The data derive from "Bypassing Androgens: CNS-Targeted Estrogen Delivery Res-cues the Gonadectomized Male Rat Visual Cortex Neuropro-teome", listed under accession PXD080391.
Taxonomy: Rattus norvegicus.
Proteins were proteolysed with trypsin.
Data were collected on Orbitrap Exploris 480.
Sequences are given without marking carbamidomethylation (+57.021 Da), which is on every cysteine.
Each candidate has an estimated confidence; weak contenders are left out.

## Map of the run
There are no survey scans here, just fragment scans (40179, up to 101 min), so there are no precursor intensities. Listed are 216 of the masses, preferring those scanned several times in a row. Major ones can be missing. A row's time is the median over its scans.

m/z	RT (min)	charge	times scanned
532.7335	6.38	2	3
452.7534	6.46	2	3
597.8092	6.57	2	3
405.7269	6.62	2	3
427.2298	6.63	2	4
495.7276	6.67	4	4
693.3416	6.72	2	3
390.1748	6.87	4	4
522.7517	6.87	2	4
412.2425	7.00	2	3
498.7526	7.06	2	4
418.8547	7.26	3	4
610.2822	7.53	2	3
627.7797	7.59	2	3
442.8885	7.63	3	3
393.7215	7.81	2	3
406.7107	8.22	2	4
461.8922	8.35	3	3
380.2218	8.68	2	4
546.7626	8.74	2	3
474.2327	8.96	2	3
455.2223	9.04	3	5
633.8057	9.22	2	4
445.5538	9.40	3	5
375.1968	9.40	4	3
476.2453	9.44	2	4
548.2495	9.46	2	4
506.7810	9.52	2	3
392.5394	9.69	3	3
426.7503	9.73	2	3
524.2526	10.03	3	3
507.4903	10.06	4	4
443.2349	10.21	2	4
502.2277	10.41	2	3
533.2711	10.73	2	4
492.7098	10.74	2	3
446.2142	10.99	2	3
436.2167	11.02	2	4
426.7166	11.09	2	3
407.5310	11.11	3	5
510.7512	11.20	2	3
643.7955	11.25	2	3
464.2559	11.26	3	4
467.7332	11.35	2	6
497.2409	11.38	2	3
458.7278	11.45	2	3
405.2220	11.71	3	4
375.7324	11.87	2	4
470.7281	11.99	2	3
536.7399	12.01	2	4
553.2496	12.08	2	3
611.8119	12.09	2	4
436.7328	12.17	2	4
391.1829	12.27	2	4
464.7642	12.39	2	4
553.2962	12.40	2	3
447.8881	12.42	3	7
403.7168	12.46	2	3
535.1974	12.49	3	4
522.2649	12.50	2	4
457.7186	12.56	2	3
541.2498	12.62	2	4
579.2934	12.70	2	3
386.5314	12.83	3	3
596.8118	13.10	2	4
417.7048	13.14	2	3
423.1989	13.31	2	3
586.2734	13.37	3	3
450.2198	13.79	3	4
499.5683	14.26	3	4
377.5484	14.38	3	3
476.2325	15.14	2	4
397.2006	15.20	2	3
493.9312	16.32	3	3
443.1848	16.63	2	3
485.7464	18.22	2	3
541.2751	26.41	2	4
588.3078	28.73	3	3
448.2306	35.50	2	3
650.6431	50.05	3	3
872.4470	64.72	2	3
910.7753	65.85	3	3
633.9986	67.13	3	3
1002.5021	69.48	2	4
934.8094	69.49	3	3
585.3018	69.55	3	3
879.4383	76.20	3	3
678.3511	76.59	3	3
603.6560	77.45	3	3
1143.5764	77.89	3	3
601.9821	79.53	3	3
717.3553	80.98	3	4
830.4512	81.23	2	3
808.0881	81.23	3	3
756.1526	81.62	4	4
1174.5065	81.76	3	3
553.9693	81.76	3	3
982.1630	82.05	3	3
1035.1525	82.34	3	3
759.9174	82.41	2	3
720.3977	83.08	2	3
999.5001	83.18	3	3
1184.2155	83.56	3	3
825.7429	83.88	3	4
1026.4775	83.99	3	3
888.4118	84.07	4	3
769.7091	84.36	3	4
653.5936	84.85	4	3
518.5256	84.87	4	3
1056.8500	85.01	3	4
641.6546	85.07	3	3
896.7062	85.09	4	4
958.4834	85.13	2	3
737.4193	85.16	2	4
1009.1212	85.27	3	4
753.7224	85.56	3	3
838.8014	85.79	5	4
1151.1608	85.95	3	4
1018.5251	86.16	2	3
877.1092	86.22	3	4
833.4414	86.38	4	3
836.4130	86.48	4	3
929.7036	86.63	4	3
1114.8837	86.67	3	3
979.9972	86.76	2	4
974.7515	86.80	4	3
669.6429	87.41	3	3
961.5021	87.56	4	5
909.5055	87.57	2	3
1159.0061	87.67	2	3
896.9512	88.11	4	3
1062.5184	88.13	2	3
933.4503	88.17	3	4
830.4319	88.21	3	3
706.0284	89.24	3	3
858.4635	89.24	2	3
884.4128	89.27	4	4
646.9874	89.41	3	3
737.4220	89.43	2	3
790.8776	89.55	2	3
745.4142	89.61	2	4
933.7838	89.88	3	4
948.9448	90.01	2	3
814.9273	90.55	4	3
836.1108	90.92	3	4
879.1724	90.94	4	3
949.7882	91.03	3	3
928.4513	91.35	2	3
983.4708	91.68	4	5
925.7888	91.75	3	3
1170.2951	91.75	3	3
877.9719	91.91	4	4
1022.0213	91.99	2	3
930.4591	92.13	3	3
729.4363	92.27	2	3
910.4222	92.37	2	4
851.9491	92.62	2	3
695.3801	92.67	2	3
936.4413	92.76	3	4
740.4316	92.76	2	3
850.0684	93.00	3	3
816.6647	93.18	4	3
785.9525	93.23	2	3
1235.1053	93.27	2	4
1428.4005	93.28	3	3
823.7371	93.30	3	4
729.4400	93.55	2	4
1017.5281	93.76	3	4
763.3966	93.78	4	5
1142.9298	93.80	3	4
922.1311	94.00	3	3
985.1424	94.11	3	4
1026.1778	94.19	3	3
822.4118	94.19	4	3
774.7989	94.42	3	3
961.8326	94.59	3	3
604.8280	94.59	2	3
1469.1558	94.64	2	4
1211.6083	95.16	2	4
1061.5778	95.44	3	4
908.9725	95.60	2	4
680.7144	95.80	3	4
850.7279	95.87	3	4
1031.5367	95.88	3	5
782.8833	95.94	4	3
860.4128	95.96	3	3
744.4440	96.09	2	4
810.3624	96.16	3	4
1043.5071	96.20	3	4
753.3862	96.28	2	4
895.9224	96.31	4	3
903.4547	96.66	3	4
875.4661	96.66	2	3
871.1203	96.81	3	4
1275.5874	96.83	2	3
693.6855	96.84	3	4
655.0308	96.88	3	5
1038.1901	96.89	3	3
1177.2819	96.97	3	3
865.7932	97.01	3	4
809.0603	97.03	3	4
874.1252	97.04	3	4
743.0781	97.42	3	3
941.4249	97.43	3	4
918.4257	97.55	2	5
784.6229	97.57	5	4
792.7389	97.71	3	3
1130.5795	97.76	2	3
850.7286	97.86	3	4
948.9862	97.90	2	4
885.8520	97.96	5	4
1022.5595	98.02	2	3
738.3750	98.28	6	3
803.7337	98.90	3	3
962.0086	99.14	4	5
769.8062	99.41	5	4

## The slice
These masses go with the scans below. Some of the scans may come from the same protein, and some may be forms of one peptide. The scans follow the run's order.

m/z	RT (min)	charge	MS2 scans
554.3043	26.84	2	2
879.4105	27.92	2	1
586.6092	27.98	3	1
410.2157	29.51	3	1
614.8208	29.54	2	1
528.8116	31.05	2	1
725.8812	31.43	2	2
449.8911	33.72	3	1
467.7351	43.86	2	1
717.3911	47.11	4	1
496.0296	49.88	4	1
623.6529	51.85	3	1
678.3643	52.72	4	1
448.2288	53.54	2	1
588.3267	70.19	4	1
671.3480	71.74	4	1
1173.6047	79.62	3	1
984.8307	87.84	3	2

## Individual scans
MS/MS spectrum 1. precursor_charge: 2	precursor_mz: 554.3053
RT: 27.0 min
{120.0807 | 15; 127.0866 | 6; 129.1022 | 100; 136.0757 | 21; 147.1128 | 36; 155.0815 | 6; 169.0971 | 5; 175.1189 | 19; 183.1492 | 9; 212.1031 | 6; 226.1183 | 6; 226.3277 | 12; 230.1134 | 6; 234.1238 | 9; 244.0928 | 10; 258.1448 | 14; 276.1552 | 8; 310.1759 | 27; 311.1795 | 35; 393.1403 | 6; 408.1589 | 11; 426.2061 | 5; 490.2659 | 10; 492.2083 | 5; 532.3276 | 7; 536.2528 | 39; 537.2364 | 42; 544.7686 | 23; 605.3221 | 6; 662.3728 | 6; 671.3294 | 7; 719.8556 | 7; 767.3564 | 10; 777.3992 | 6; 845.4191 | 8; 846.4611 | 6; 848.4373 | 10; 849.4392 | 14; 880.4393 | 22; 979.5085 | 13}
Peptide matches:
* KVINDYVEK - almost certain, 99%
From: Alpha-1-antiproteinase (Serpina1, P17475)
Peak labels:
{120.0807 | 15 (unassigned); 127.0866 | 6 (unassigned); 129.1022 | 100 (y1-H2O); 136.0757 | 21 (immonium Y); 147.1128 | 36 (y1); 155.0815 | 6 (unassigned); 169.0971 | 5 (unassigned); 175.1189 | 19 (unassigned); 183.1492 | 9 (unassigned); 212.1031 | 6 (unassigned); 226.1183 | 6 (unassigned); 226.3277 | 12 (unassigned); 230.1134 | 6 (unassigned); 234.1238 | 9 (unassigned); 244.0928 | 10 (unassigned); 258.1448 | 14 (y2-H2O); 276.1552 | 8 (y2); 310.1759 | 27 (unassigned); 311.1795 | 35 (unassigned); 393.1403 | 6 (NDY internal); 408.1589 | 11 (unassigned); 426.2061 | 5 (unassigned); 490.2659 | 10 (unassigned); 492.2083 | 5 (NDYV internal); 532.3276 | 7 (unassigned); 536.2528 | 39 (unassigned); 537.2364 | 42 (unassigned); 544.7686 | 23 (unassigned); 605.3221 | 6 (unassigned); 662.3728 | 6 (unassigned); 671.3294 | 7 (unassigned); 719.8556 | 7 (unassigned); 767.3564 | 10 (y6); 777.3992 | 6 (unassigned); 845.4191 | 8 (unassigned); 846.4611 | 6 (unassigned); 848.4373 | 10 (unassigned); 849.4392 | 14 (unassigned); 880.4393 | 22 (y7); 979.5085 | 13 (y8)}

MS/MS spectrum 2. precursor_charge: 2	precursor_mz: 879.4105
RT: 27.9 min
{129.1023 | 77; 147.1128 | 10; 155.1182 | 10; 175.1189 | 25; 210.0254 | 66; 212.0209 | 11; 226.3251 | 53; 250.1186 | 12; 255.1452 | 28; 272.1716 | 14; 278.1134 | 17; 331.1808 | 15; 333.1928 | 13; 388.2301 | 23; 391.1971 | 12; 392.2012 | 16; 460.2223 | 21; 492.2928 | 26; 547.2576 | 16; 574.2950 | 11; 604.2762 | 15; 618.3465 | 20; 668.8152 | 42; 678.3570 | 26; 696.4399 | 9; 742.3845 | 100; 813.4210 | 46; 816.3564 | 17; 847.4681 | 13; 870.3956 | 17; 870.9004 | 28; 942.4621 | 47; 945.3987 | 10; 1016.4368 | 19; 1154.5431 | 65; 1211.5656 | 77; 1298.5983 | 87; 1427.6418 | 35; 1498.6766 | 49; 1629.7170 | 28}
Peptide matches:
* KMAESGPDEAPAGEAAAR - almost certain, 99%
From: Oxidation resistance protein 1 (Oxr1, Q4V8B0)
Peak labels:
{129.1023 | 77 (unassigned); 147.1128 | 10 (unassigned); 155.1182 | 10 (unassigned); 175.1189 | 25 (y1); 210.0254 | 66 (unassigned); 212.0209 | 11 (unassigned); 226.3251 | 53 (unassigned); 250.1186 | 12 (unassigned); 255.1452 | 28 (unassigned); 272.1716 | 14 (unassigned); 278.1134 | 17 (unassigned); 331.1808 | 15 (b3); 333.1928 | 13 (unassigned); 388.2301 | 23 (y4); 391.1971 | 12 (unassigned); 392.2012 | 16 (unassigned); 460.2223 | 21 (b4); 492.2928 | 26 (unassigned); 547.2576 | 16 (b5); 574.2950 | 11 (y6); 604.2762 | 15 (b6); 618.3465 | 20 (unassigned); 668.8152 | 42 (unassigned); 678.3570 | 26 (unassigned); 696.4399 | 9 (unassigned); 742.3845 | 100 (y8); 813.4210 | 46 (y9); 816.3564 | 17 (b8); 847.4681 | 13 (unassigned); 870.3956 | 17 (unassigned); 870.9004 | 28 (parent-NH3 2+); 942.4621 | 47 (y10); 945.3987 | 10 (b9); 1016.4368 | 19 (b10); 1154.5431 | 65 (y12); 1211.5656 | 77 (y13); 1298.5983 | 87 (y14); 1427.6418 | 35 (y15); 1498.6766 | 49 (y16); 1629.7170 | 28 (y17)}

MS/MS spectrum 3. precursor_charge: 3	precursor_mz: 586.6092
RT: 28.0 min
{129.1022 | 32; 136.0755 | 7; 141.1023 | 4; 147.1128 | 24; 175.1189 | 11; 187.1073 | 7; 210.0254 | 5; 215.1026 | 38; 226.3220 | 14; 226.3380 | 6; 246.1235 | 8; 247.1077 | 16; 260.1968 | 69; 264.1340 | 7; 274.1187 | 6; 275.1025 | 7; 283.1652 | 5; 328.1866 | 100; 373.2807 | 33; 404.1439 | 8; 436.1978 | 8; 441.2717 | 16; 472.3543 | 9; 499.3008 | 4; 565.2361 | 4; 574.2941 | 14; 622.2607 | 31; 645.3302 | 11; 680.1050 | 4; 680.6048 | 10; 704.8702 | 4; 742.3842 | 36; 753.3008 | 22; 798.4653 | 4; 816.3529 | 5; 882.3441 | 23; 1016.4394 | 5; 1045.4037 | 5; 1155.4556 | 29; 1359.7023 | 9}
The same neutral mass as scan 2, in a different charge state and at about the same time. Shared peaks include scan 2's b8, b10, y1, y6 and y8.
Peptide matches:
* KMAESGPDEAPAGEAAAR - highly likely, 90%
From: Oxidation resistance protein 1 (Oxr1, Q4V8B0)
Peak labels:
{129.1022 | 32 (unassigned); 136.0755 | 7 (unassigned); 141.1023 | 4 (unassigned); 147.1128 | 24 (unassigned); 175.1189 | 11 (y1); 187.1073 | 7 (unassigned); 210.0254 | 5 (unassigned); 215.1026 | 38 (unassigned); 226.3220 | 14 (unassigned); 226.3380 | 6 (unassigned); 246.1235 | 8 (unassigned); 247.1077 | 16 (unassigned); 260.1968 | 69 (unassigned); 264.1340 | 7 (unassigned); 274.1187 | 6 (unassigned); 275.1025 | 7 (unassigned); 283.1652 | 5 (unassigned); 328.1866 | 100 (unassigned); 373.2807 | 33 (unassigned); 404.1439 | 8 (unassigned); 436.1978 | 8 (unassigned); 441.2717 | 16 (unassigned); 472.3543 | 9 (unassigned); 499.3008 | 4 (unassigned); 565.2361 | 4 (unassigned); 574.2941 | 14 (y6); 622.2607 | 31 (unassigned); 645.3302 | 11 (y7); 680.1050 | 4 (unassigned); 680.6048 | 10 (unassigned); 704.8702 | 4 (unassigned); 742.3842 | 36 (y8); 753.3008 | 22 (unassigned); 798.4653 | 4 (unassigned); 816.3529 | 5 (b8); 882.3441 | 23 (unassigned); 1016.4394 | 5 (b10); 1045.4037 | 5 (unassigned); 1155.4556 | 29 (unassigned); 1359.7023 | 9 (unassigned)}
Probable second peptide in the scan: QYEMGECTR/2 at m/z 587.24, with 436.1978 is y3, 565.2361 is y4, 622.2607 is y5, 753.3008 is y6, 882.3441 is y7, 1045.4037 is y8

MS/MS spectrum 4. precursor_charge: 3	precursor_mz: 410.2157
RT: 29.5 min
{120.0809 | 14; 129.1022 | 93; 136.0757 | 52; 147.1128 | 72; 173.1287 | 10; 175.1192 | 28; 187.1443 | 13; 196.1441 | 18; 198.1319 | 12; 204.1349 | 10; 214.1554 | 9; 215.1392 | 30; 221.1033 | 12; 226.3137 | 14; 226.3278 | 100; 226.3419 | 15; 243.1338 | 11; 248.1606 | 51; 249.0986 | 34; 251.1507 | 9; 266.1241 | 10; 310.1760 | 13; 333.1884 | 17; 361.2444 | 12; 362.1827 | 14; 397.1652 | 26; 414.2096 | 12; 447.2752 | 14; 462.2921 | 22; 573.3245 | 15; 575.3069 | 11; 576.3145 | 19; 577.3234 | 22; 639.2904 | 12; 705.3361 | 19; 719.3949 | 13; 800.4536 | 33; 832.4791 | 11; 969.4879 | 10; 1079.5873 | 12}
Peptide matches:
* MQHLEQTLTK - almost certain, 99%
From: Alpha-1-antiproteinase (Serpina1, P17475)
Peak labels:
{120.0809 | 14 (unassigned); 129.1022 | 93 (y1-H2O); 136.0757 | 52 (unassigned); 147.1128 | 72 (y1); 173.1287 | 10 (unassigned); 175.1192 | 28 (unassigned); 187.1443 | 13 (unassigned); 196.1441 | 18 (unassigned); 198.1319 | 12 (unassigned); 204.1349 | 10 (unassigned); 214.1554 | 9 (unassigned); 215.1392 | 30 (unassigned); 221.1033 | 12 (unassigned); 226.3137 | 14 (unassigned); 226.3278 | 100 (unassigned); 226.3419 | 15 (unassigned); 243.1338 | 11 (unassigned); 248.1606 | 51 (y2); 249.0986 | 34 (unassigned); 251.1507 | 9 (unassigned); 266.1241 | 10 (unassigned); 310.1760 | 13 (unassigned); 333.1884 | 17 (unassigned); 361.2444 | 12 (y3); 362.1827 | 14 (unassigned); 397.1652 | 26 (b3); 414.2096 | 12 (unassigned); 447.2752 | 14 (unassigned); 462.2921 | 22 (y4); 573.3245 | 15 (y5-NH3); 575.3069 | 11 (unassigned); 576.3145 | 19 (unassigned); 577.3234 | 22 (unassigned); 639.2904 | 12 (b5); 705.3361 | 19 (unassigned); 719.3949 | 13 (y6); 800.4536 | 33 (unassigned); 832.4791 | 11 (y7); 969.4879 | 10 (unassigned); 1079.5873 | 12 (y9-H2O)}

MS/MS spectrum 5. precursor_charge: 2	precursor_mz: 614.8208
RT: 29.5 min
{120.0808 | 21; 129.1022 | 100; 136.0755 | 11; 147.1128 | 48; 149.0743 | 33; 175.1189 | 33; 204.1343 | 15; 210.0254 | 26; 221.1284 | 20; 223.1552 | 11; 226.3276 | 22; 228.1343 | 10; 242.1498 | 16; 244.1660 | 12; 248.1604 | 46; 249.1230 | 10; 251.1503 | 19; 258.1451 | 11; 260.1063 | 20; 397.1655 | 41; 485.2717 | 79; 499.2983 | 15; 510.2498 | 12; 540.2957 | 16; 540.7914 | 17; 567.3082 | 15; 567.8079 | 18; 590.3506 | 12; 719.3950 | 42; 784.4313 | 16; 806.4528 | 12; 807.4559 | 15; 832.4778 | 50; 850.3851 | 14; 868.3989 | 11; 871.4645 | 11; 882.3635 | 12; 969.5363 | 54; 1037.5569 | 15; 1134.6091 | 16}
Same neutral mass as scan 4, at another charge and at about the same time. Shared peaks include that scan's b3, y1, y2, y6 and y7.
Peptide matches:
* MQHLEQTLTK - almost certain, 99%
From: Alpha-1-antiproteinase (Serpina1, P17475)
Peak labels:
{120.0808 | 21 (unassigned); 129.1022 | 100 (y1-H2O); 136.0755 | 11 (unassigned); 147.1128 | 48 (y1); 149.0743 | 33 (unassigned); 175.1189 | 33 (unassigned); 204.1343 | 15 (unassigned); 210.0254 | 26 (unassigned); 221.1284 | 20 (unassigned); 223.1552 | 11 (HL-CO internal); 226.3276 | 22 (unassigned); 228.1343 | 10 (unassigned); 242.1498 | 16 (unassigned); 244.1660 | 12 (unassigned); 248.1604 | 46 (y2); 249.1230 | 10 (unassigned); 251.1503 | 19 (HL internal); 258.1451 | 11 (unassigned); 260.1063 | 20 (b2); 397.1655 | 41 (b3); 485.2717 | 79 (y8 2+); 499.2983 | 15 (unassigned); 510.2498 | 12 (b4); 540.2957 | 16 (y9-H2O 2+); 540.7914 | 17 (y9-NH3 2+); 567.3082 | 15 (unassigned); 567.8079 | 18 (unassigned); 590.3506 | 12 (y5); 719.3950 | 42 (y6); 784.4313 | 16 (unassigned); 806.4528 | 12 (unassigned); 807.4559 | 15 (unassigned); 832.4778 | 50 (y7); 850.3851 | 14 (b7-H2O); 868.3989 | 11 (b7); 871.4645 | 11 (unassigned); 882.3635 | 12 (unassigned); 969.5363 | 54 (y8); 1037.5569 | 15 (unassigned); 1134.6091 | 16 (unassigned)}

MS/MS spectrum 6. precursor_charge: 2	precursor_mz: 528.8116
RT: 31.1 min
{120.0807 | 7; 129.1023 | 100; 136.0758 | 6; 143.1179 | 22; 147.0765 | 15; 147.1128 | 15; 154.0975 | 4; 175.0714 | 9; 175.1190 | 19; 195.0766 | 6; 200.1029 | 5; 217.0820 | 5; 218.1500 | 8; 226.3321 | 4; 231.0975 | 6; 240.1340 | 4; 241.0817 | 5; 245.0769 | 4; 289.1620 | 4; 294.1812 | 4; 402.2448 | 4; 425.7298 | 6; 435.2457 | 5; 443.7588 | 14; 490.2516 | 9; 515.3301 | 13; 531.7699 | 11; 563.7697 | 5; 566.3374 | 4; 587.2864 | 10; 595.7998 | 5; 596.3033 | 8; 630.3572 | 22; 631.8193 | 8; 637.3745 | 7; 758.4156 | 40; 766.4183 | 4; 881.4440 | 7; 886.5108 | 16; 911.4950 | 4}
Peptide matches:
* GIKQDLINR - almost certain, 99%
From: SAP domain-containing ribonucleoprotein (Sarnp, Q498U4)
Peak labels:
{120.0807 | 7 (unassigned); 129.1023 | 100 (unassigned); 136.0758 | 6 (unassigned); 143.1179 | 22 (a2); 147.0765 | 15 (unassigned); 147.1128 | 15 (unassigned); 154.0975 | 4 (unassigned); 175.0714 | 9 (unassigned); 175.1190 | 19 (y1); 195.0766 | 6 (unassigned); 200.1029 | 5 (unassigned); 217.0820 | 5 (unassigned); 218.1500 | 8 (unassigned); 226.3321 | 4 (unassigned); 231.0975 | 6 (unassigned); 240.1340 | 4 (unassigned); 241.0817 | 5 (unassigned); 245.0769 | 4 (unassigned); 289.1620 | 4 (y2); 294.1812 | 4 (unassigned); 402.2448 | 4 (y3); 425.7298 | 6 (unassigned); 435.2457 | 5 (y7-NH3 2+); 443.7588 | 14 (y7 2+); 490.2516 | 9 (unassigned); 515.3301 | 13 (y4); 531.7699 | 11 (unassigned); 563.7697 | 5 (unassigned); 566.3374 | 4 (unassigned); 587.2864 | 10 (unassigned); 595.7998 | 5 (unassigned); 596.3033 | 8 (unassigned); 630.3572 | 22 (y5); 631.8193 | 8 (unassigned); 637.3745 | 7 (unassigned); 758.4156 | 40 (y6); 766.4183 | 4 (unassigned); 881.4440 | 7 (unassigned); 886.5108 | 16 (y7); 911.4950 | 4 (unassigned)}

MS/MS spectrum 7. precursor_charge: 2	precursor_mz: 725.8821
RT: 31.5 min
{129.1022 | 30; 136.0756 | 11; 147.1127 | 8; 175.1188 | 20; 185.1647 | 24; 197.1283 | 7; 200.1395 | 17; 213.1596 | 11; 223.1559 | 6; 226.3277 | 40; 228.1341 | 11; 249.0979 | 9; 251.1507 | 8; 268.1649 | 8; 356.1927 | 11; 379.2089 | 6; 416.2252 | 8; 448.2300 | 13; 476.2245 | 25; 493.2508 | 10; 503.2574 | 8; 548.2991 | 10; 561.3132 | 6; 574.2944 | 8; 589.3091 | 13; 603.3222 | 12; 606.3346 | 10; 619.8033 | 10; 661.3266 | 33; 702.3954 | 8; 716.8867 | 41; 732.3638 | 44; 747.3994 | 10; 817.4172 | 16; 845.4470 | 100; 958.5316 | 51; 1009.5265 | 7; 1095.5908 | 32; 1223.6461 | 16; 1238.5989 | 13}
Peptide matches:
* VINDYVEKGTQGK - highly likely, 90%
From: Alpha-1-antiproteinase (Serpina1, P17475)
Peak labels:
{129.1022 | 30 (y1-H2O); 136.0756 | 11 (immonium Y); 147.1127 | 8 (y1); 175.1188 | 20 (unassigned); 185.1647 | 24 (a2); 197.1283 | 7 (unassigned); 200.1395 | 17 (unassigned); 213.1596 | 11 (b2); 223.1559 | 6 (unassigned); 226.3277 | 40 (unassigned); 228.1341 | 11 (unassigned); 249.0979 | 9 (unassigned); 251.1507 | 8 (unassigned); 268.1649 | 8 (unassigned); 356.1927 | 11 (unassigned); 379.2089 | 6 (unassigned); 416.2252 | 8 (unassigned); 448.2300 | 13 (unassigned); 476.2245 | 25 (unassigned); 493.2508 | 10 (unassigned); 503.2574 | 8 (unassigned); 548.2991 | 10 (unassigned); 561.3132 | 6 (unassigned); 574.2944 | 8 (unassigned); 589.3091 | 13 (unassigned); 603.3222 | 12 (unassigned); 606.3346 | 10 (unassigned); 619.8033 | 10 (y11 2+); 661.3266 | 33 (unassigned); 702.3954 | 8 (unassigned); 716.8867 | 41 (unassigned); 732.3638 | 44 (unassigned); 747.3994 | 10 (y7); 817.4172 | 16 (unassigned); 845.4470 | 100 (unassigned); 958.5316 | 51 (unassigned); 1009.5265 | 7 (y9); 1095.5908 | 32 (unassigned); 1223.6461 | 16 (unassigned); 1238.5989 | 13 (y11)}

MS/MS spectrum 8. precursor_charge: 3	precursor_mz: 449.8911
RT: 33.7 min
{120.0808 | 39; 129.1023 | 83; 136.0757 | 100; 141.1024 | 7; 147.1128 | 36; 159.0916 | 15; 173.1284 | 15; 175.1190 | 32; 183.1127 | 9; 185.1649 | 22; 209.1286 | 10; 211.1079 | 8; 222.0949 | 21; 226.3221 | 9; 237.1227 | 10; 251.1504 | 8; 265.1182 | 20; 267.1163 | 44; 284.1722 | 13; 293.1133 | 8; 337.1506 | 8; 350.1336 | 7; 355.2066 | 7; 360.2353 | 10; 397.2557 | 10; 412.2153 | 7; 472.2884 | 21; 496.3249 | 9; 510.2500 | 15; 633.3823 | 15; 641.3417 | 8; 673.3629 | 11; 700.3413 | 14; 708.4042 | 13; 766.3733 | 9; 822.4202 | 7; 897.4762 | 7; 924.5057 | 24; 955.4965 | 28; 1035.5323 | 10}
Peptide matches:
* MYEGAYHVLHK - highly likely, 90%
From: Monoglyceride lipase (Mgll, Q8R431)
Peak labels:
{120.0808 | 39 (unassigned); 129.1023 | 83 (y1-H2O); 136.0757 | 100 (immonium Y); 141.1024 | 7 (unassigned); 147.1128 | 36 (y1); 159.0916 | 15 (unassigned); 173.1284 | 15 (unassigned); 175.1190 | 32 (unassigned); 183.1127 | 9 (unassigned); 185.1649 | 22 (unassigned); 209.1286 | 10 (unassigned); 211.1079 | 8 (unassigned); 222.0949 | 21 (unassigned); 226.3221 | 9 (unassigned); 237.1227 | 10 (unassigned); 251.1504 | 8 (unassigned); 265.1182 | 20 (unassigned); 267.1163 | 44 (a2); 284.1722 | 13 (y2); 293.1133 | 8 (unassigned); 337.1506 | 8 (unassigned); 350.1336 | 7 (YEG internal); 355.2066 | 7 (unassigned); 360.2353 | 10 (unassigned); 397.2557 | 10 (y3); 412.2153 | 7 (unassigned); 472.2884 | 21 (unassigned); 496.3249 | 9 (y4); 510.2500 | 15 (unassigned); 633.3823 | 15 (y5); 641.3417 | 8 (unassigned); 673.3629 | 11 (unassigned); 700.3413 | 14 (unassigned); 708.4042 | 13 (unassigned); 766.3733 | 9 (unassigned); 822.4202 | 7 (unassigned); 897.4762 | 7 (unassigned); 924.5057 | 24 (y8); 955.4965 | 28 (unassigned); 1035.5323 | 10 (y9-H2O)}

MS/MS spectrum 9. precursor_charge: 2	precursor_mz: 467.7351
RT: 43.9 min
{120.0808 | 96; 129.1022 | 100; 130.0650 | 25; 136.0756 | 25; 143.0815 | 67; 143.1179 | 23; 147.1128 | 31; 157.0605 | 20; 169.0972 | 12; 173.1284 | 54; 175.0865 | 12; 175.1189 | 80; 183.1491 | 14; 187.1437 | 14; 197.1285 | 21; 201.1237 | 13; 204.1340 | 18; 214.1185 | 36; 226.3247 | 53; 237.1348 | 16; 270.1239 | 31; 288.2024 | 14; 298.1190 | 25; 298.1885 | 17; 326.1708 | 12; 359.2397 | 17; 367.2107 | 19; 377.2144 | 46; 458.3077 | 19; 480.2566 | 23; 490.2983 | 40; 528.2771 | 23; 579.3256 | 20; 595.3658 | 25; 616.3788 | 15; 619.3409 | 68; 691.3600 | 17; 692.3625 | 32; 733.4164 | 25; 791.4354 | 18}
Peptide matches:
* EWEITTR - almost certain, 99%
From: Oxidation resistance protein 1 (Oxr1, Q4V8B0)
Peak labels:
{120.0808 | 96 (unassigned); 129.1022 | 100 (unassigned); 130.0650 | 25 (unassigned); 136.0756 | 25 (unassigned); 143.0815 | 67 (unassigned); 143.1179 | 23 (unassigned); 147.1128 | 31 (unassigned); 157.0605 | 20 (unassigned); 169.0972 | 12 (unassigned); 173.1284 | 54 (unassigned); 175.0865 | 12 (unassigned); 175.1189 | 80 (y1); 183.1491 | 14 (unassigned); 187.1437 | 14 (unassigned); 197.1285 | 21 (unassigned); 201.1237 | 13 (unassigned); 204.1340 | 18 (unassigned); 214.1185 | 36 (unassigned); 226.3247 | 53 (unassigned); 237.1348 | 16 (unassigned); 270.1239 | 31 (unassigned); 288.2024 | 14 (unassigned); 298.1190 | 25 (b2-H2O); 298.1885 | 17 (unassigned); 326.1708 | 12 (unassigned); 359.2397 | 17 (unassigned); 367.2107 | 19 (unassigned); 377.2144 | 46 (y3); 458.3077 | 19 (unassigned); 480.2566 | 23 (unassigned); 490.2983 | 40 (y4); 528.2771 | 23 (unassigned); 579.3256 | 20 (unassigned); 595.3658 | 25 (unassigned); 616.3788 | 15 (unassigned); 619.3409 | 68 (y5); 691.3600 | 17 (unassigned); 692.3625 | 32 (unassigned); 733.4164 | 25 (unassigned); 791.4354 | 18 (unassigned)}

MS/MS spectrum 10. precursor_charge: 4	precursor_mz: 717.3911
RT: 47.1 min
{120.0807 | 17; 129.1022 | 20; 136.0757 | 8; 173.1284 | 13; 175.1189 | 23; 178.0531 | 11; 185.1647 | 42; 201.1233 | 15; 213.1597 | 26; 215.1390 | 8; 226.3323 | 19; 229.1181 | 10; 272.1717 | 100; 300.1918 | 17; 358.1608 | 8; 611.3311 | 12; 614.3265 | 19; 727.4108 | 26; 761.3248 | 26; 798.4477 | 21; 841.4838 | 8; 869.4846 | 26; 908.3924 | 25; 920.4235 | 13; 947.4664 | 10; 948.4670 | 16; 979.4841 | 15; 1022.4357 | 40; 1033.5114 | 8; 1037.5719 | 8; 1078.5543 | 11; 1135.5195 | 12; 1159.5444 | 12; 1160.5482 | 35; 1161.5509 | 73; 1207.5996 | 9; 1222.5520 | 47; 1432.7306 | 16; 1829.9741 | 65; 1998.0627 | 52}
Peptide matches:
* RGAESILAAPAPQQHQERPGAVAIGSVR - about even, 60%
* something else - about even, 40%
From: Ataxin 2-like (Atxn2l, A0A0G2JYE0), if the peptide is right
Peak labels:
{120.0807 | 17 (unassigned); 129.1022 | 20 (unassigned); 136.0757 | 8 (unassigned); 173.1284 | 13 (unassigned); 175.1189 | 23 (y1); 178.0531 | 11 (unassigned); 185.1647 | 42 (unassigned); 201.1233 | 15 (unassigned); 213.1597 | 26 (unassigned); 215.1390 | 8 (unassigned); 226.3323 | 19 (unassigned); 229.1181 | 10 (unassigned); 272.1717 | 100 (unassigned); 300.1918 | 17 (unassigned); 358.1608 | 8 (unassigned); 611.3311 | 12 (unassigned); 614.3265 | 19 (b6); 727.4108 | 26 (b7); 761.3248 | 26 (unassigned); 798.4477 | 21 (b8); 841.4838 | 8 (a9); 869.4846 | 26 (b9); 908.3924 | 25 (unassigned); 920.4235 | 13 (unassigned); 947.4664 | 10 (unassigned); 948.4670 | 16 (unassigned); 979.4841 | 15 (unassigned); 1022.4357 | 40 (unassigned); 1033.5114 | 8 (unassigned); 1037.5719 | 8 (b11); 1078.5543 | 11 (unassigned); 1135.5195 | 12 (unassigned); 1159.5444 | 12 (unassigned); 1160.5482 | 35 (unassigned); 1161.5509 | 73 (unassigned); 1207.5996 | 9 (unassigned); 1222.5520 | 47 (unassigned); 1432.7306 | 16 (unassigned); 1829.9741 | 65 (y17); 1998.0627 | 52 (y19)}

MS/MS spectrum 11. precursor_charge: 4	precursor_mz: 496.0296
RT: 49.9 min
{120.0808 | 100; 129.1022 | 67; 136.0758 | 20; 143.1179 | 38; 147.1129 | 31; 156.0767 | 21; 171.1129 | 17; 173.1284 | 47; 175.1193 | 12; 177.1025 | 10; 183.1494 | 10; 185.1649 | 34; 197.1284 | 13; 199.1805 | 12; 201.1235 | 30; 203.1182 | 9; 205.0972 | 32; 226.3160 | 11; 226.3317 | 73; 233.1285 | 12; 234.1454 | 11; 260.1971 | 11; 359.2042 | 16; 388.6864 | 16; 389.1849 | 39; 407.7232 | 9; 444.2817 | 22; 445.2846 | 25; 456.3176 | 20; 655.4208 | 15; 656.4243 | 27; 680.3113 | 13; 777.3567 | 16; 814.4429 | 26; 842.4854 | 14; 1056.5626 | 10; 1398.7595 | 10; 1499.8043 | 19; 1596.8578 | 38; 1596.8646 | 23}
Peptide matches:
* LSLAPTDVKELPTKEPSR - highly likely, 90%
From: Ataxin 2-like (Atxn2l, A0A0G2JYE0)
Peak labels:
{120.0808 | 100 (unassigned); 129.1022 | 67 (unassigned); 136.0758 | 20 (unassigned); 143.1179 | 38 (unassigned); 147.1129 | 31 (unassigned); 156.0767 | 21 (unassigned); 171.1129 | 17 (unassigned); 173.1284 | 47 (a2); 175.1193 | 12 (y1); 177.1025 | 10 (unassigned); 183.1494 | 10 (unassigned); 185.1649 | 34 (unassigned); 197.1284 | 13 (unassigned); 199.1805 | 12 (unassigned); 201.1235 | 30 (b2); 203.1182 | 9 (unassigned); 205.0972 | 32 (unassigned); 226.3160 | 11 (unassigned); 226.3317 | 73 (unassigned); 233.1285 | 12 (unassigned); 234.1454 | 11 (unassigned); 260.1971 | 11 (unassigned); 359.2042 | 16 (y3); 388.6864 | 16 (unassigned); 389.1849 | 39 (unassigned); 407.7232 | 9 (y7 2+); 444.2817 | 22 (unassigned); 445.2846 | 25 (unassigned); 456.3176 | 20 (unassigned); 655.4208 | 15 (unassigned); 656.4243 | 27 (unassigned); 680.3113 | 13 (unassigned); 777.3567 | 16 (unassigned); 814.4429 | 26 (y7); 842.4854 | 14 (unassigned); 1056.5626 | 10 (y9); 1398.7595 | 10 (y12); 1499.8043 | 19 (y13); 1596.8578 | 38 (y14); 1596.8646 | 23 (unassigned)}

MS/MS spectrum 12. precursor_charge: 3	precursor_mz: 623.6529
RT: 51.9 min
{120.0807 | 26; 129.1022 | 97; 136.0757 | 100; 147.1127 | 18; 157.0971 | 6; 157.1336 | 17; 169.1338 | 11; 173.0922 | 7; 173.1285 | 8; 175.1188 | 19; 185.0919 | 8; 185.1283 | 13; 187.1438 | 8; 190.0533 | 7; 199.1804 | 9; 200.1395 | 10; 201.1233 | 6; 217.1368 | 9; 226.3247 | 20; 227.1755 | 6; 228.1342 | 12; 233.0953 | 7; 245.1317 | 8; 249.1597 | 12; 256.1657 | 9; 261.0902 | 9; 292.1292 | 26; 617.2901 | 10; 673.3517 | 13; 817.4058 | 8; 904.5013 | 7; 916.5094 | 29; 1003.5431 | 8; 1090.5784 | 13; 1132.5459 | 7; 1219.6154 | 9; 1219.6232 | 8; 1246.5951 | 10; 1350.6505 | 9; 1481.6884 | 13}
Peptide matches:
* GAYLLMESSPSQDKTLK as its M+1 isotope - highly likely, 90%
From: Monoglyceride lipase (Mgll, Q8R431)
Peak labels:
{120.0807 | 26 (unassigned); 129.1022 | 97 (y1-H2O); 136.0757 | 100 (immonium Y); 147.1127 | 18 (y1); 157.0971 | 6 (unassigned); 157.1336 | 17 (unassigned); 169.1338 | 11 (unassigned); 173.0922 | 7 (unassigned); 173.1285 | 8 (unassigned); 175.1188 | 19 (unassigned); 185.0919 | 8 (unassigned); 185.1283 | 13 (unassigned); 187.1438 | 8 (unassigned); 190.0533 | 7 (unassigned); 199.1804 | 9 (unassigned); 200.1395 | 10 (unassigned); 201.1233 | 6 (unassigned); 217.1368 | 9 (unassigned); 226.3247 | 20 (unassigned); 227.1755 | 6 (unassigned); 228.1342 | 12 (unassigned); 233.0953 | 7 (unassigned); 245.1317 | 8 (unassigned); 249.1597 | 12 (unassigned); 256.1657 | 9 (unassigned); 261.0902 | 9 (unassigned); 292.1292 | 26 (b3); 617.2901 | 10 (unassigned); 673.3517 | 13 (unassigned); 817.4058 | 8 (unassigned); 904.5013 | 7 (unassigned); 916.5094 | 29 (y8); 1003.5431 | 8 (y9); 1090.5784 | 13 (y10); 1132.5459 | 7 (unassigned); 1219.6154 | 9 (y11); 1219.6232 | 8 (unassigned); 1246.5951 | 10 (unassigned); 1350.6505 | 9 (y12); 1481.6884 | 13 (unassigned)}

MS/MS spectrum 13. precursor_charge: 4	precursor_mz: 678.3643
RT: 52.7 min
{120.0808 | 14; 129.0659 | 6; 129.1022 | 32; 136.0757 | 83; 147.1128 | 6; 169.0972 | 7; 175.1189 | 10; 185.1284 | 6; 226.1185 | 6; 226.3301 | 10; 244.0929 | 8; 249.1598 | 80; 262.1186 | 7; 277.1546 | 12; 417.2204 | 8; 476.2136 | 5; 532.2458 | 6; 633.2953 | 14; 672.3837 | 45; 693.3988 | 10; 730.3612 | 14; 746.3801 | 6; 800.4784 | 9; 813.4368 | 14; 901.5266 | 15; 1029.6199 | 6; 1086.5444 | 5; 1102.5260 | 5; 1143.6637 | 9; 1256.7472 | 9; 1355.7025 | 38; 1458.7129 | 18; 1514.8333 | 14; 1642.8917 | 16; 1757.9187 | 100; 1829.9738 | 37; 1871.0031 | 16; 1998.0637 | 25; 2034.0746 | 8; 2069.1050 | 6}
Peptide matches:
* GAESILAAPAPQQHQERPGAVAIGSVR - about even, 60%
* something else - about even, 40%
From: Ataxin 2-like (Atxn2l, A0A0G2JYE0), if the peptide is right
Peak labels:
{120.0808 | 14 (unassigned); 129.0659 | 6 (b2); 129.1022 | 32 (unassigned); 136.0757 | 83 (unassigned); 147.1128 | 6 (unassigned); 169.0972 | 7 (unassigned); 175.1189 | 10 (y1); 185.1284 | 6 (unassigned); 226.1185 | 6 (unassigned); 226.3301 | 10 (unassigned); 244.0929 | 8 (unassigned); 249.1598 | 80 (unassigned); 262.1186 | 7 (unassigned); 277.1546 | 12 (unassigned); 417.2204 | 8 (unassigned); 476.2136 | 5 (unassigned); 532.2458 | 6 (unassigned); 633.2953 | 14 (unassigned); 672.3837 | 45 (unassigned); 693.3988 | 10 (unassigned); 730.3612 | 14 (unassigned); 746.3801 | 6 (unassigned); 800.4784 | 9 (unassigned); 813.4368 | 14 (unassigned); 901.5266 | 15 (unassigned); 1029.6199 | 6 (unassigned); 1086.5444 | 5 (unassigned); 1102.5260 | 5 (unassigned); 1143.6637 | 9 (unassigned); 1256.7472 | 9 (unassigned); 1355.7025 | 38 (unassigned); 1458.7129 | 18 (unassigned); 1514.8333 | 14 (unassigned); 1642.8917 | 16 (unassigned); 1757.9187 | 100 (unassigned); 1829.9738 | 37 (y17); 1871.0031 | 16 (unassigned); 1998.0637 | 25 (y19); 2034.0746 | 8 (unassigned); 2069.1050 | 6 (y20)}
Probable second peptide in the scan: YIDQEELNKTKPIWTR/3 at m/z 678.69, with 277.1546 is b2, 672.3837 is y5, 800.4784 is y6, 901.5266 is y7, 1029.6199 is y8, 1143.6637 is y9, 1256.7472 is y10, 1514.8333 is y12, 1642.8917 is y13, 1757.9187 is y14, 1871.0031 is y15

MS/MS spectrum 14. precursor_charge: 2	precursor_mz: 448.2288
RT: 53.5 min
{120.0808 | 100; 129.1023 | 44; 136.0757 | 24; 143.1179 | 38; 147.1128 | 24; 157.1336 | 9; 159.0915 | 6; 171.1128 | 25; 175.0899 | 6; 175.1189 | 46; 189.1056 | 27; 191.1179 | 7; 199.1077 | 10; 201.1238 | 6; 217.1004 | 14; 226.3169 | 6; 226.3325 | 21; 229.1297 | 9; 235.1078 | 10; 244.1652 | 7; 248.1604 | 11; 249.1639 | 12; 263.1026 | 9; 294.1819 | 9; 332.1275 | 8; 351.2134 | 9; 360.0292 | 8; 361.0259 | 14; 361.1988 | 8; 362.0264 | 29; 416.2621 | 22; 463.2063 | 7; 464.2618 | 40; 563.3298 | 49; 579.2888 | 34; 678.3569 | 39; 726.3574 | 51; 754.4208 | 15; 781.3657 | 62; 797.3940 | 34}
Peptide matches: no peptide assigned

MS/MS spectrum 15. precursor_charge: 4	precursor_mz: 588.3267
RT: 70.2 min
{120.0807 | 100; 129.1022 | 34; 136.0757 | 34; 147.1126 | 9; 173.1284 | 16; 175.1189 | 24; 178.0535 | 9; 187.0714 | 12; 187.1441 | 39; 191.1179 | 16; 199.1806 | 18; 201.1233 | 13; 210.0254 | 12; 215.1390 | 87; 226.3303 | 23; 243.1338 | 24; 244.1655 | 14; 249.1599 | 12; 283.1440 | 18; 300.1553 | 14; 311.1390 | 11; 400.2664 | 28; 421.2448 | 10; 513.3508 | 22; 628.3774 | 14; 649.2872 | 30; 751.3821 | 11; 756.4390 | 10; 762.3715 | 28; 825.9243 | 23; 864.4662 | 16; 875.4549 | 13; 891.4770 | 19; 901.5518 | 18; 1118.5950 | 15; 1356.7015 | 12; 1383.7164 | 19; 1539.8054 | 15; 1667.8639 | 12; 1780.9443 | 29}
Peptide matches:
* EILTLLQGVHQGTGFQDIPKR - almost certain, 99%
From: Translin (Tsn, E9PT79)
Peak labels:
{120.0807 | 100 (immonium F); 129.1022 | 34 (unassigned); 136.0757 | 34 (unassigned); 147.1126 | 9 (unassigned); 173.1284 | 16 (unassigned); 175.1189 | 24 (y1); 178.0535 | 9 (unassigned); 187.0714 | 12 (unassigned); 187.1441 | 39 (unassigned); 191.1179 | 16 (unassigned); 199.1806 | 18 (unassigned); 201.1233 | 13 (unassigned); 210.0254 | 12 (unassigned); 215.1390 | 87 (a2); 226.3303 | 23 (unassigned); 243.1338 | 24 (b2); 244.1655 | 14 (unassigned); 249.1599 | 12 (unassigned); 283.1440 | 18 (unassigned); 300.1553 | 14 (unassigned); 311.1390 | 11 (unassigned); 400.2664 | 28 (y3); 421.2448 | 10 (unassigned); 513.3508 | 22 (y4); 628.3774 | 14 (y5); 649.2872 | 30 (unassigned); 751.3821 | 11 (unassigned); 756.4390 | 10 (y6); 762.3715 | 28 (unassigned); 825.9243 | 23 (y15-NH3 2+); 864.4662 | 16 (unassigned); 875.4549 | 13 (unassigned); 891.4770 | 19 (unassigned); 901.5518 | 18 (unassigned); 1118.5950 | 15 (y10); 1356.7015 | 12 (unassigned); 1383.7164 | 19 (y12); 1539.8054 | 15 (y14); 1667.8639 | 12 (y15); 1780.9443 | 29 (y16)}
Probable second peptide in the scan: EGLLLWCQR/2 at m/z 587.81, with 187.0714 is b2, 300.1553 is b3, 649.2872 is y4, 762.3715 is y5, 875.4549 is y6

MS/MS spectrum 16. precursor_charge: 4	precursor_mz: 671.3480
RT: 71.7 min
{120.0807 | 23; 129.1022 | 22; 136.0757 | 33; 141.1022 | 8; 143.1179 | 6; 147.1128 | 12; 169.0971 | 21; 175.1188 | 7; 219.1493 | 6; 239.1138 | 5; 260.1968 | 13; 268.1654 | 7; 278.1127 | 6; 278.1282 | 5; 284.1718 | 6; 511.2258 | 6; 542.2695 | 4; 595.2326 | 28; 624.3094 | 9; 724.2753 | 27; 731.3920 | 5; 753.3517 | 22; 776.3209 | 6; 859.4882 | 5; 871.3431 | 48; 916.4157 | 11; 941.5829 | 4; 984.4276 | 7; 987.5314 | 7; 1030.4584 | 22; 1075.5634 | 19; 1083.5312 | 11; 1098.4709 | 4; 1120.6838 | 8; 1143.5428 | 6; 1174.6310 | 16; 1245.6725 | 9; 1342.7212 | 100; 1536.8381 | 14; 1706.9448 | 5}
Peptide matches:
* VFNNDADLSGITEDAPLKLSQAVHK - highly likely, 90%
From: Alpha-1-antiproteinase (Serpina1, P17475)
Peak labels:
{120.0807 | 23 (immonium F); 129.1022 | 22 (y1-H2O); 136.0757 | 33 (unassigned); 141.1022 | 8 (unassigned); 143.1179 | 6 (unassigned); 147.1128 | 12 (y1); 169.0971 | 21 (unassigned); 175.1188 | 7 (unassigned); 219.1493 | 6 (a2); 239.1138 | 5 (unassigned); 260.1968 | 13 (unassigned); 268.1654 | 7 (unassigned); 278.1127 | 6 (unassigned); 278.1282 | 5 (unassigned); 284.1718 | 6 (y2); 511.2258 | 6 (unassigned); 542.2695 | 4 (unassigned); 595.2326 | 28 (unassigned); 624.3094 | 9 (unassigned); 724.2753 | 27 (unassigned); 731.3920 | 5 (unassigned); 753.3517 | 22 (unassigned); 776.3209 | 6 (b7); 859.4882 | 5 (unassigned); 871.3431 | 48 (unassigned); 916.4157 | 11 (unassigned); 941.5829 | 4 (unassigned); 984.4276 | 7 (unassigned); 987.5314 | 7 (unassigned); 1030.4584 | 22 (unassigned); 1075.5634 | 19 (unassigned); 1083.5312 | 11 (unassigned); 1098.4709 | 4 (unassigned); 1120.6838 | 8 (y10); 1143.5428 | 6 (unassigned); 1174.6310 | 16 (unassigned); 1245.6725 | 9 (unassigned); 1342.7212 | 100 (unassigned); 1536.8381 | 14 (y14); 1706.9448 | 5 (y16)}

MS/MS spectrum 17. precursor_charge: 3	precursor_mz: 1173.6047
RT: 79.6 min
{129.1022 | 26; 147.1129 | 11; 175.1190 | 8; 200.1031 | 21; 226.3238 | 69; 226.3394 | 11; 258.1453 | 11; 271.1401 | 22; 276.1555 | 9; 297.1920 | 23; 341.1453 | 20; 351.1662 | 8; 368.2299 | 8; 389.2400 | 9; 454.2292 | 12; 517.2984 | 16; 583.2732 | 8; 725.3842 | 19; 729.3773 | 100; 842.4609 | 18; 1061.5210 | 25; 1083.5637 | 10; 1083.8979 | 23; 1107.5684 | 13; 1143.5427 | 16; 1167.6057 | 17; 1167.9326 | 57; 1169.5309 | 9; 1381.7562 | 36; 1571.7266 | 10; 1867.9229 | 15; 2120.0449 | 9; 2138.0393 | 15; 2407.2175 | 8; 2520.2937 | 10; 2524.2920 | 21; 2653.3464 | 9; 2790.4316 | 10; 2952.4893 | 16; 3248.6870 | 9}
Peptide matches:
* QAAPAKADLEPESFRPNLSDPSELLLPDQIEK - highly likely, 90%
From: Oxidation resistance protein 1 (Oxr1, Q4V8B0)
Peak labels:
{129.1022 | 26 (y1-H2O); 147.1129 | 11 (y1); 175.1190 | 8 (unassigned); 200.1031 | 21 (b2); 226.3238 | 69 (unassigned); 226.3394 | 11 (unassigned); 258.1453 | 11 (y2-H2O); 271.1401 | 22 (b3); 276.1555 | 9 (y2); 297.1920 | 23 (PAK internal); 341.1453 | 20 (PDQ internal); 351.1662 | 8 (b4-NH3); 368.2299 | 8 (APAK internal); 389.2400 | 9 (y3); 454.2292 | 12 (LPDQ internal); 517.2984 | 16 (y4); 583.2732 | 8 (PDQIE internal); 725.3842 | 19 (unassigned); 729.3773 | 100 (y6); 842.4609 | 18 (y7); 1061.5210 | 25 (unassigned); 1083.5637 | 10 (y29 3+); 1083.8979 | 23 (y29 3+ M+1); 1107.5684 | 13 (unassigned); 1143.5427 | 16 (unassigned); 1167.6057 | 17 (parent-H2O 3+); 1167.9326 | 57 (parent-NH3 3+); 1169.5309 | 9 (unassigned); 1381.7562 | 36 (y12); 1571.7266 | 10 (unassigned); 1867.9229 | 15 (unassigned); 2120.0449 | 9 (b20-H2O); 2138.0393 | 15 (b20); 2407.2175 | 8 (unassigned); 2520.2937 | 10 (unassigned); 2524.2920 | 21 (y22); 2653.3464 | 9 (y23); 2790.4316 | 10 (b26); 2952.4893 | 16 (y26); 3248.6870 | 9 (y29)}

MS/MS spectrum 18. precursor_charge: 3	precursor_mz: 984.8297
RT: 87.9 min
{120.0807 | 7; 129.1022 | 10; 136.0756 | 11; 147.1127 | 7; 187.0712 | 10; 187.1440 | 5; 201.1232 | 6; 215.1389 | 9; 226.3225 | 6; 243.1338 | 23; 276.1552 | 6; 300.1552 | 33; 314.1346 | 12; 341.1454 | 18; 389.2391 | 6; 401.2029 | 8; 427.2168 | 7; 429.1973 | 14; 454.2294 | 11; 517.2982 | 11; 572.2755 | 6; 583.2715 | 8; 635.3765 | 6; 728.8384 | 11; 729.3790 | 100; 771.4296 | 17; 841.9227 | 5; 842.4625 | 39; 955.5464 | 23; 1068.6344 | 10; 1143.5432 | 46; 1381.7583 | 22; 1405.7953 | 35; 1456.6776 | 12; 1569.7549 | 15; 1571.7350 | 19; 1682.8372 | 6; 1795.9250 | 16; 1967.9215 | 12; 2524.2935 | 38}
Compared with scan 17, the neutral mass is about 566.32 Da lighter. The peaks in common include scan 17's y1, y2, y3, y4, y6, y7, y12 and y22. Moved by the same mass: scan 17's b20 to 1571.7350 (b14 here).
Peptide matches:
* ADLEPESFRPNLSDPSELLLPDQIEK - almost certain, 99%
From: Oxidation resistance protein 1 (Oxr1, Q4V8B0)
Peak labels:
{120.0807 | 7 (immonium F); 129.1022 | 10 (y1-H2O); 136.0756 | 11 (unassigned); 147.1127 | 7 (y1); 187.0712 | 10 (b2); 187.1440 | 5 (unassigned); 201.1232 | 6 (LS internal); 215.1389 | 9 (LE-CO internal); 226.3225 | 6 (unassigned); 243.1338 | 23 (LE internal); 276.1552 | 6 (y2); 300.1552 | 33 (b3); 314.1346 | 12 (PES internal); 341.1454 | 18 (PDQ internal); 389.2391 | 6 (y3); 401.2029 | 8 (a4); 427.2168 | 7 (PSEL internal); 429.1973 | 14 (b4); 454.2294 | 11 (LPDQ internal); 517.2982 | 11 (y4); 572.2755 | 6 (unassigned); 583.2715 | 8 (PDQIE internal); 635.3765 | 6 (unassigned); 728.8384 | 11 (unassigned); 729.3790 | 100 (y6); 771.4296 | 17 (unassigned); 841.9227 | 5 (unassigned); 842.4625 | 39 (y7); 955.5464 | 23 (y8); 1068.6344 | 10 (y9); 1143.5432 | 46 (unassigned); 1381.7583 | 22 (y12); 1405.7953 | 35 (unassigned); 1456.6776 | 12 (unassigned); 1569.7549 | 15 (unassigned); 1571.7350 | 19 (b14); 1682.8372 | 6 (unassigned); 1795.9250 | 16 (unassigned); 1967.9215 | 12 (unassigned); 2524.2935 | 38 (y22)}

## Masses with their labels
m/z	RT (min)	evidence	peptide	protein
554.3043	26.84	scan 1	KVINDYVEK	Serpina1
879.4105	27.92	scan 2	KMAESGPDEAPAGEAAAR	Oxr1
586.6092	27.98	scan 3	KMAESGPDEAPAGEAAAR	Oxr1
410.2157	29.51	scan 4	MQHLEQTLTK	Serpina1
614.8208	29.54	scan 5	MQHLEQTLTK	Serpina1
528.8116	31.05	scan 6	GIKQDLINR	Sarnp
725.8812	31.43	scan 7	VINDYVEKGTQGK	Serpina1
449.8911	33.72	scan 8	MYEGAYHVLHK	Mgll
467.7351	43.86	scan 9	EWEITTR	Oxr1
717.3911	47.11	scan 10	RGAESILAAPAPQQHQERPGAVAIGSVR (uncertain)	Atxn2l, if the peptide is right
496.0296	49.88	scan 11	LSLAPTDVKELPTKEPSR	Atxn2l
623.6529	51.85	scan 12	GAYLLMESSPSQDKTLK as its M+1 isotope	Mgll
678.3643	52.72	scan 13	GAESILAAPAPQQHQERPGAVAIGSVR (uncertain)	Atxn2l, if the peptide is right
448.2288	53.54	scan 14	no label	-
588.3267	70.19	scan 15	EILTLLQGVHQGTGFQDIPKR	Tsn
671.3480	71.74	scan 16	VFNNDADLSGITEDAPLKLSQAVHK	Serpina1
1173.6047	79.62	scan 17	QAAPAKADLEPESFRPNLSDPSELLLPDQIEK	Oxr1
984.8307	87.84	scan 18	ADLEPESFRPNLSDPSELLLPDQIEK	Oxr1

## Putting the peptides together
- Scans 1, 4, 5, 7 and 16: 4 peptides of Alpha-1-antiproteinase (Serpina1, P17475). These scans cover residues 173-186, 278-287 and 329-353 of its 411 residues.
- Scans 2, 3, 9, 17 and 18: 4 peptides of Oxidation resistance protein 1 (Oxr1, Q4V8B0). These scans cover residues 625-649 and 656-687 of its 839 residues.
- Scans 8 and 12: 2 peptides of Monoglyceride lipase (Mgll, Q8R431). These scans cover residues 246-273 of its 303 residues.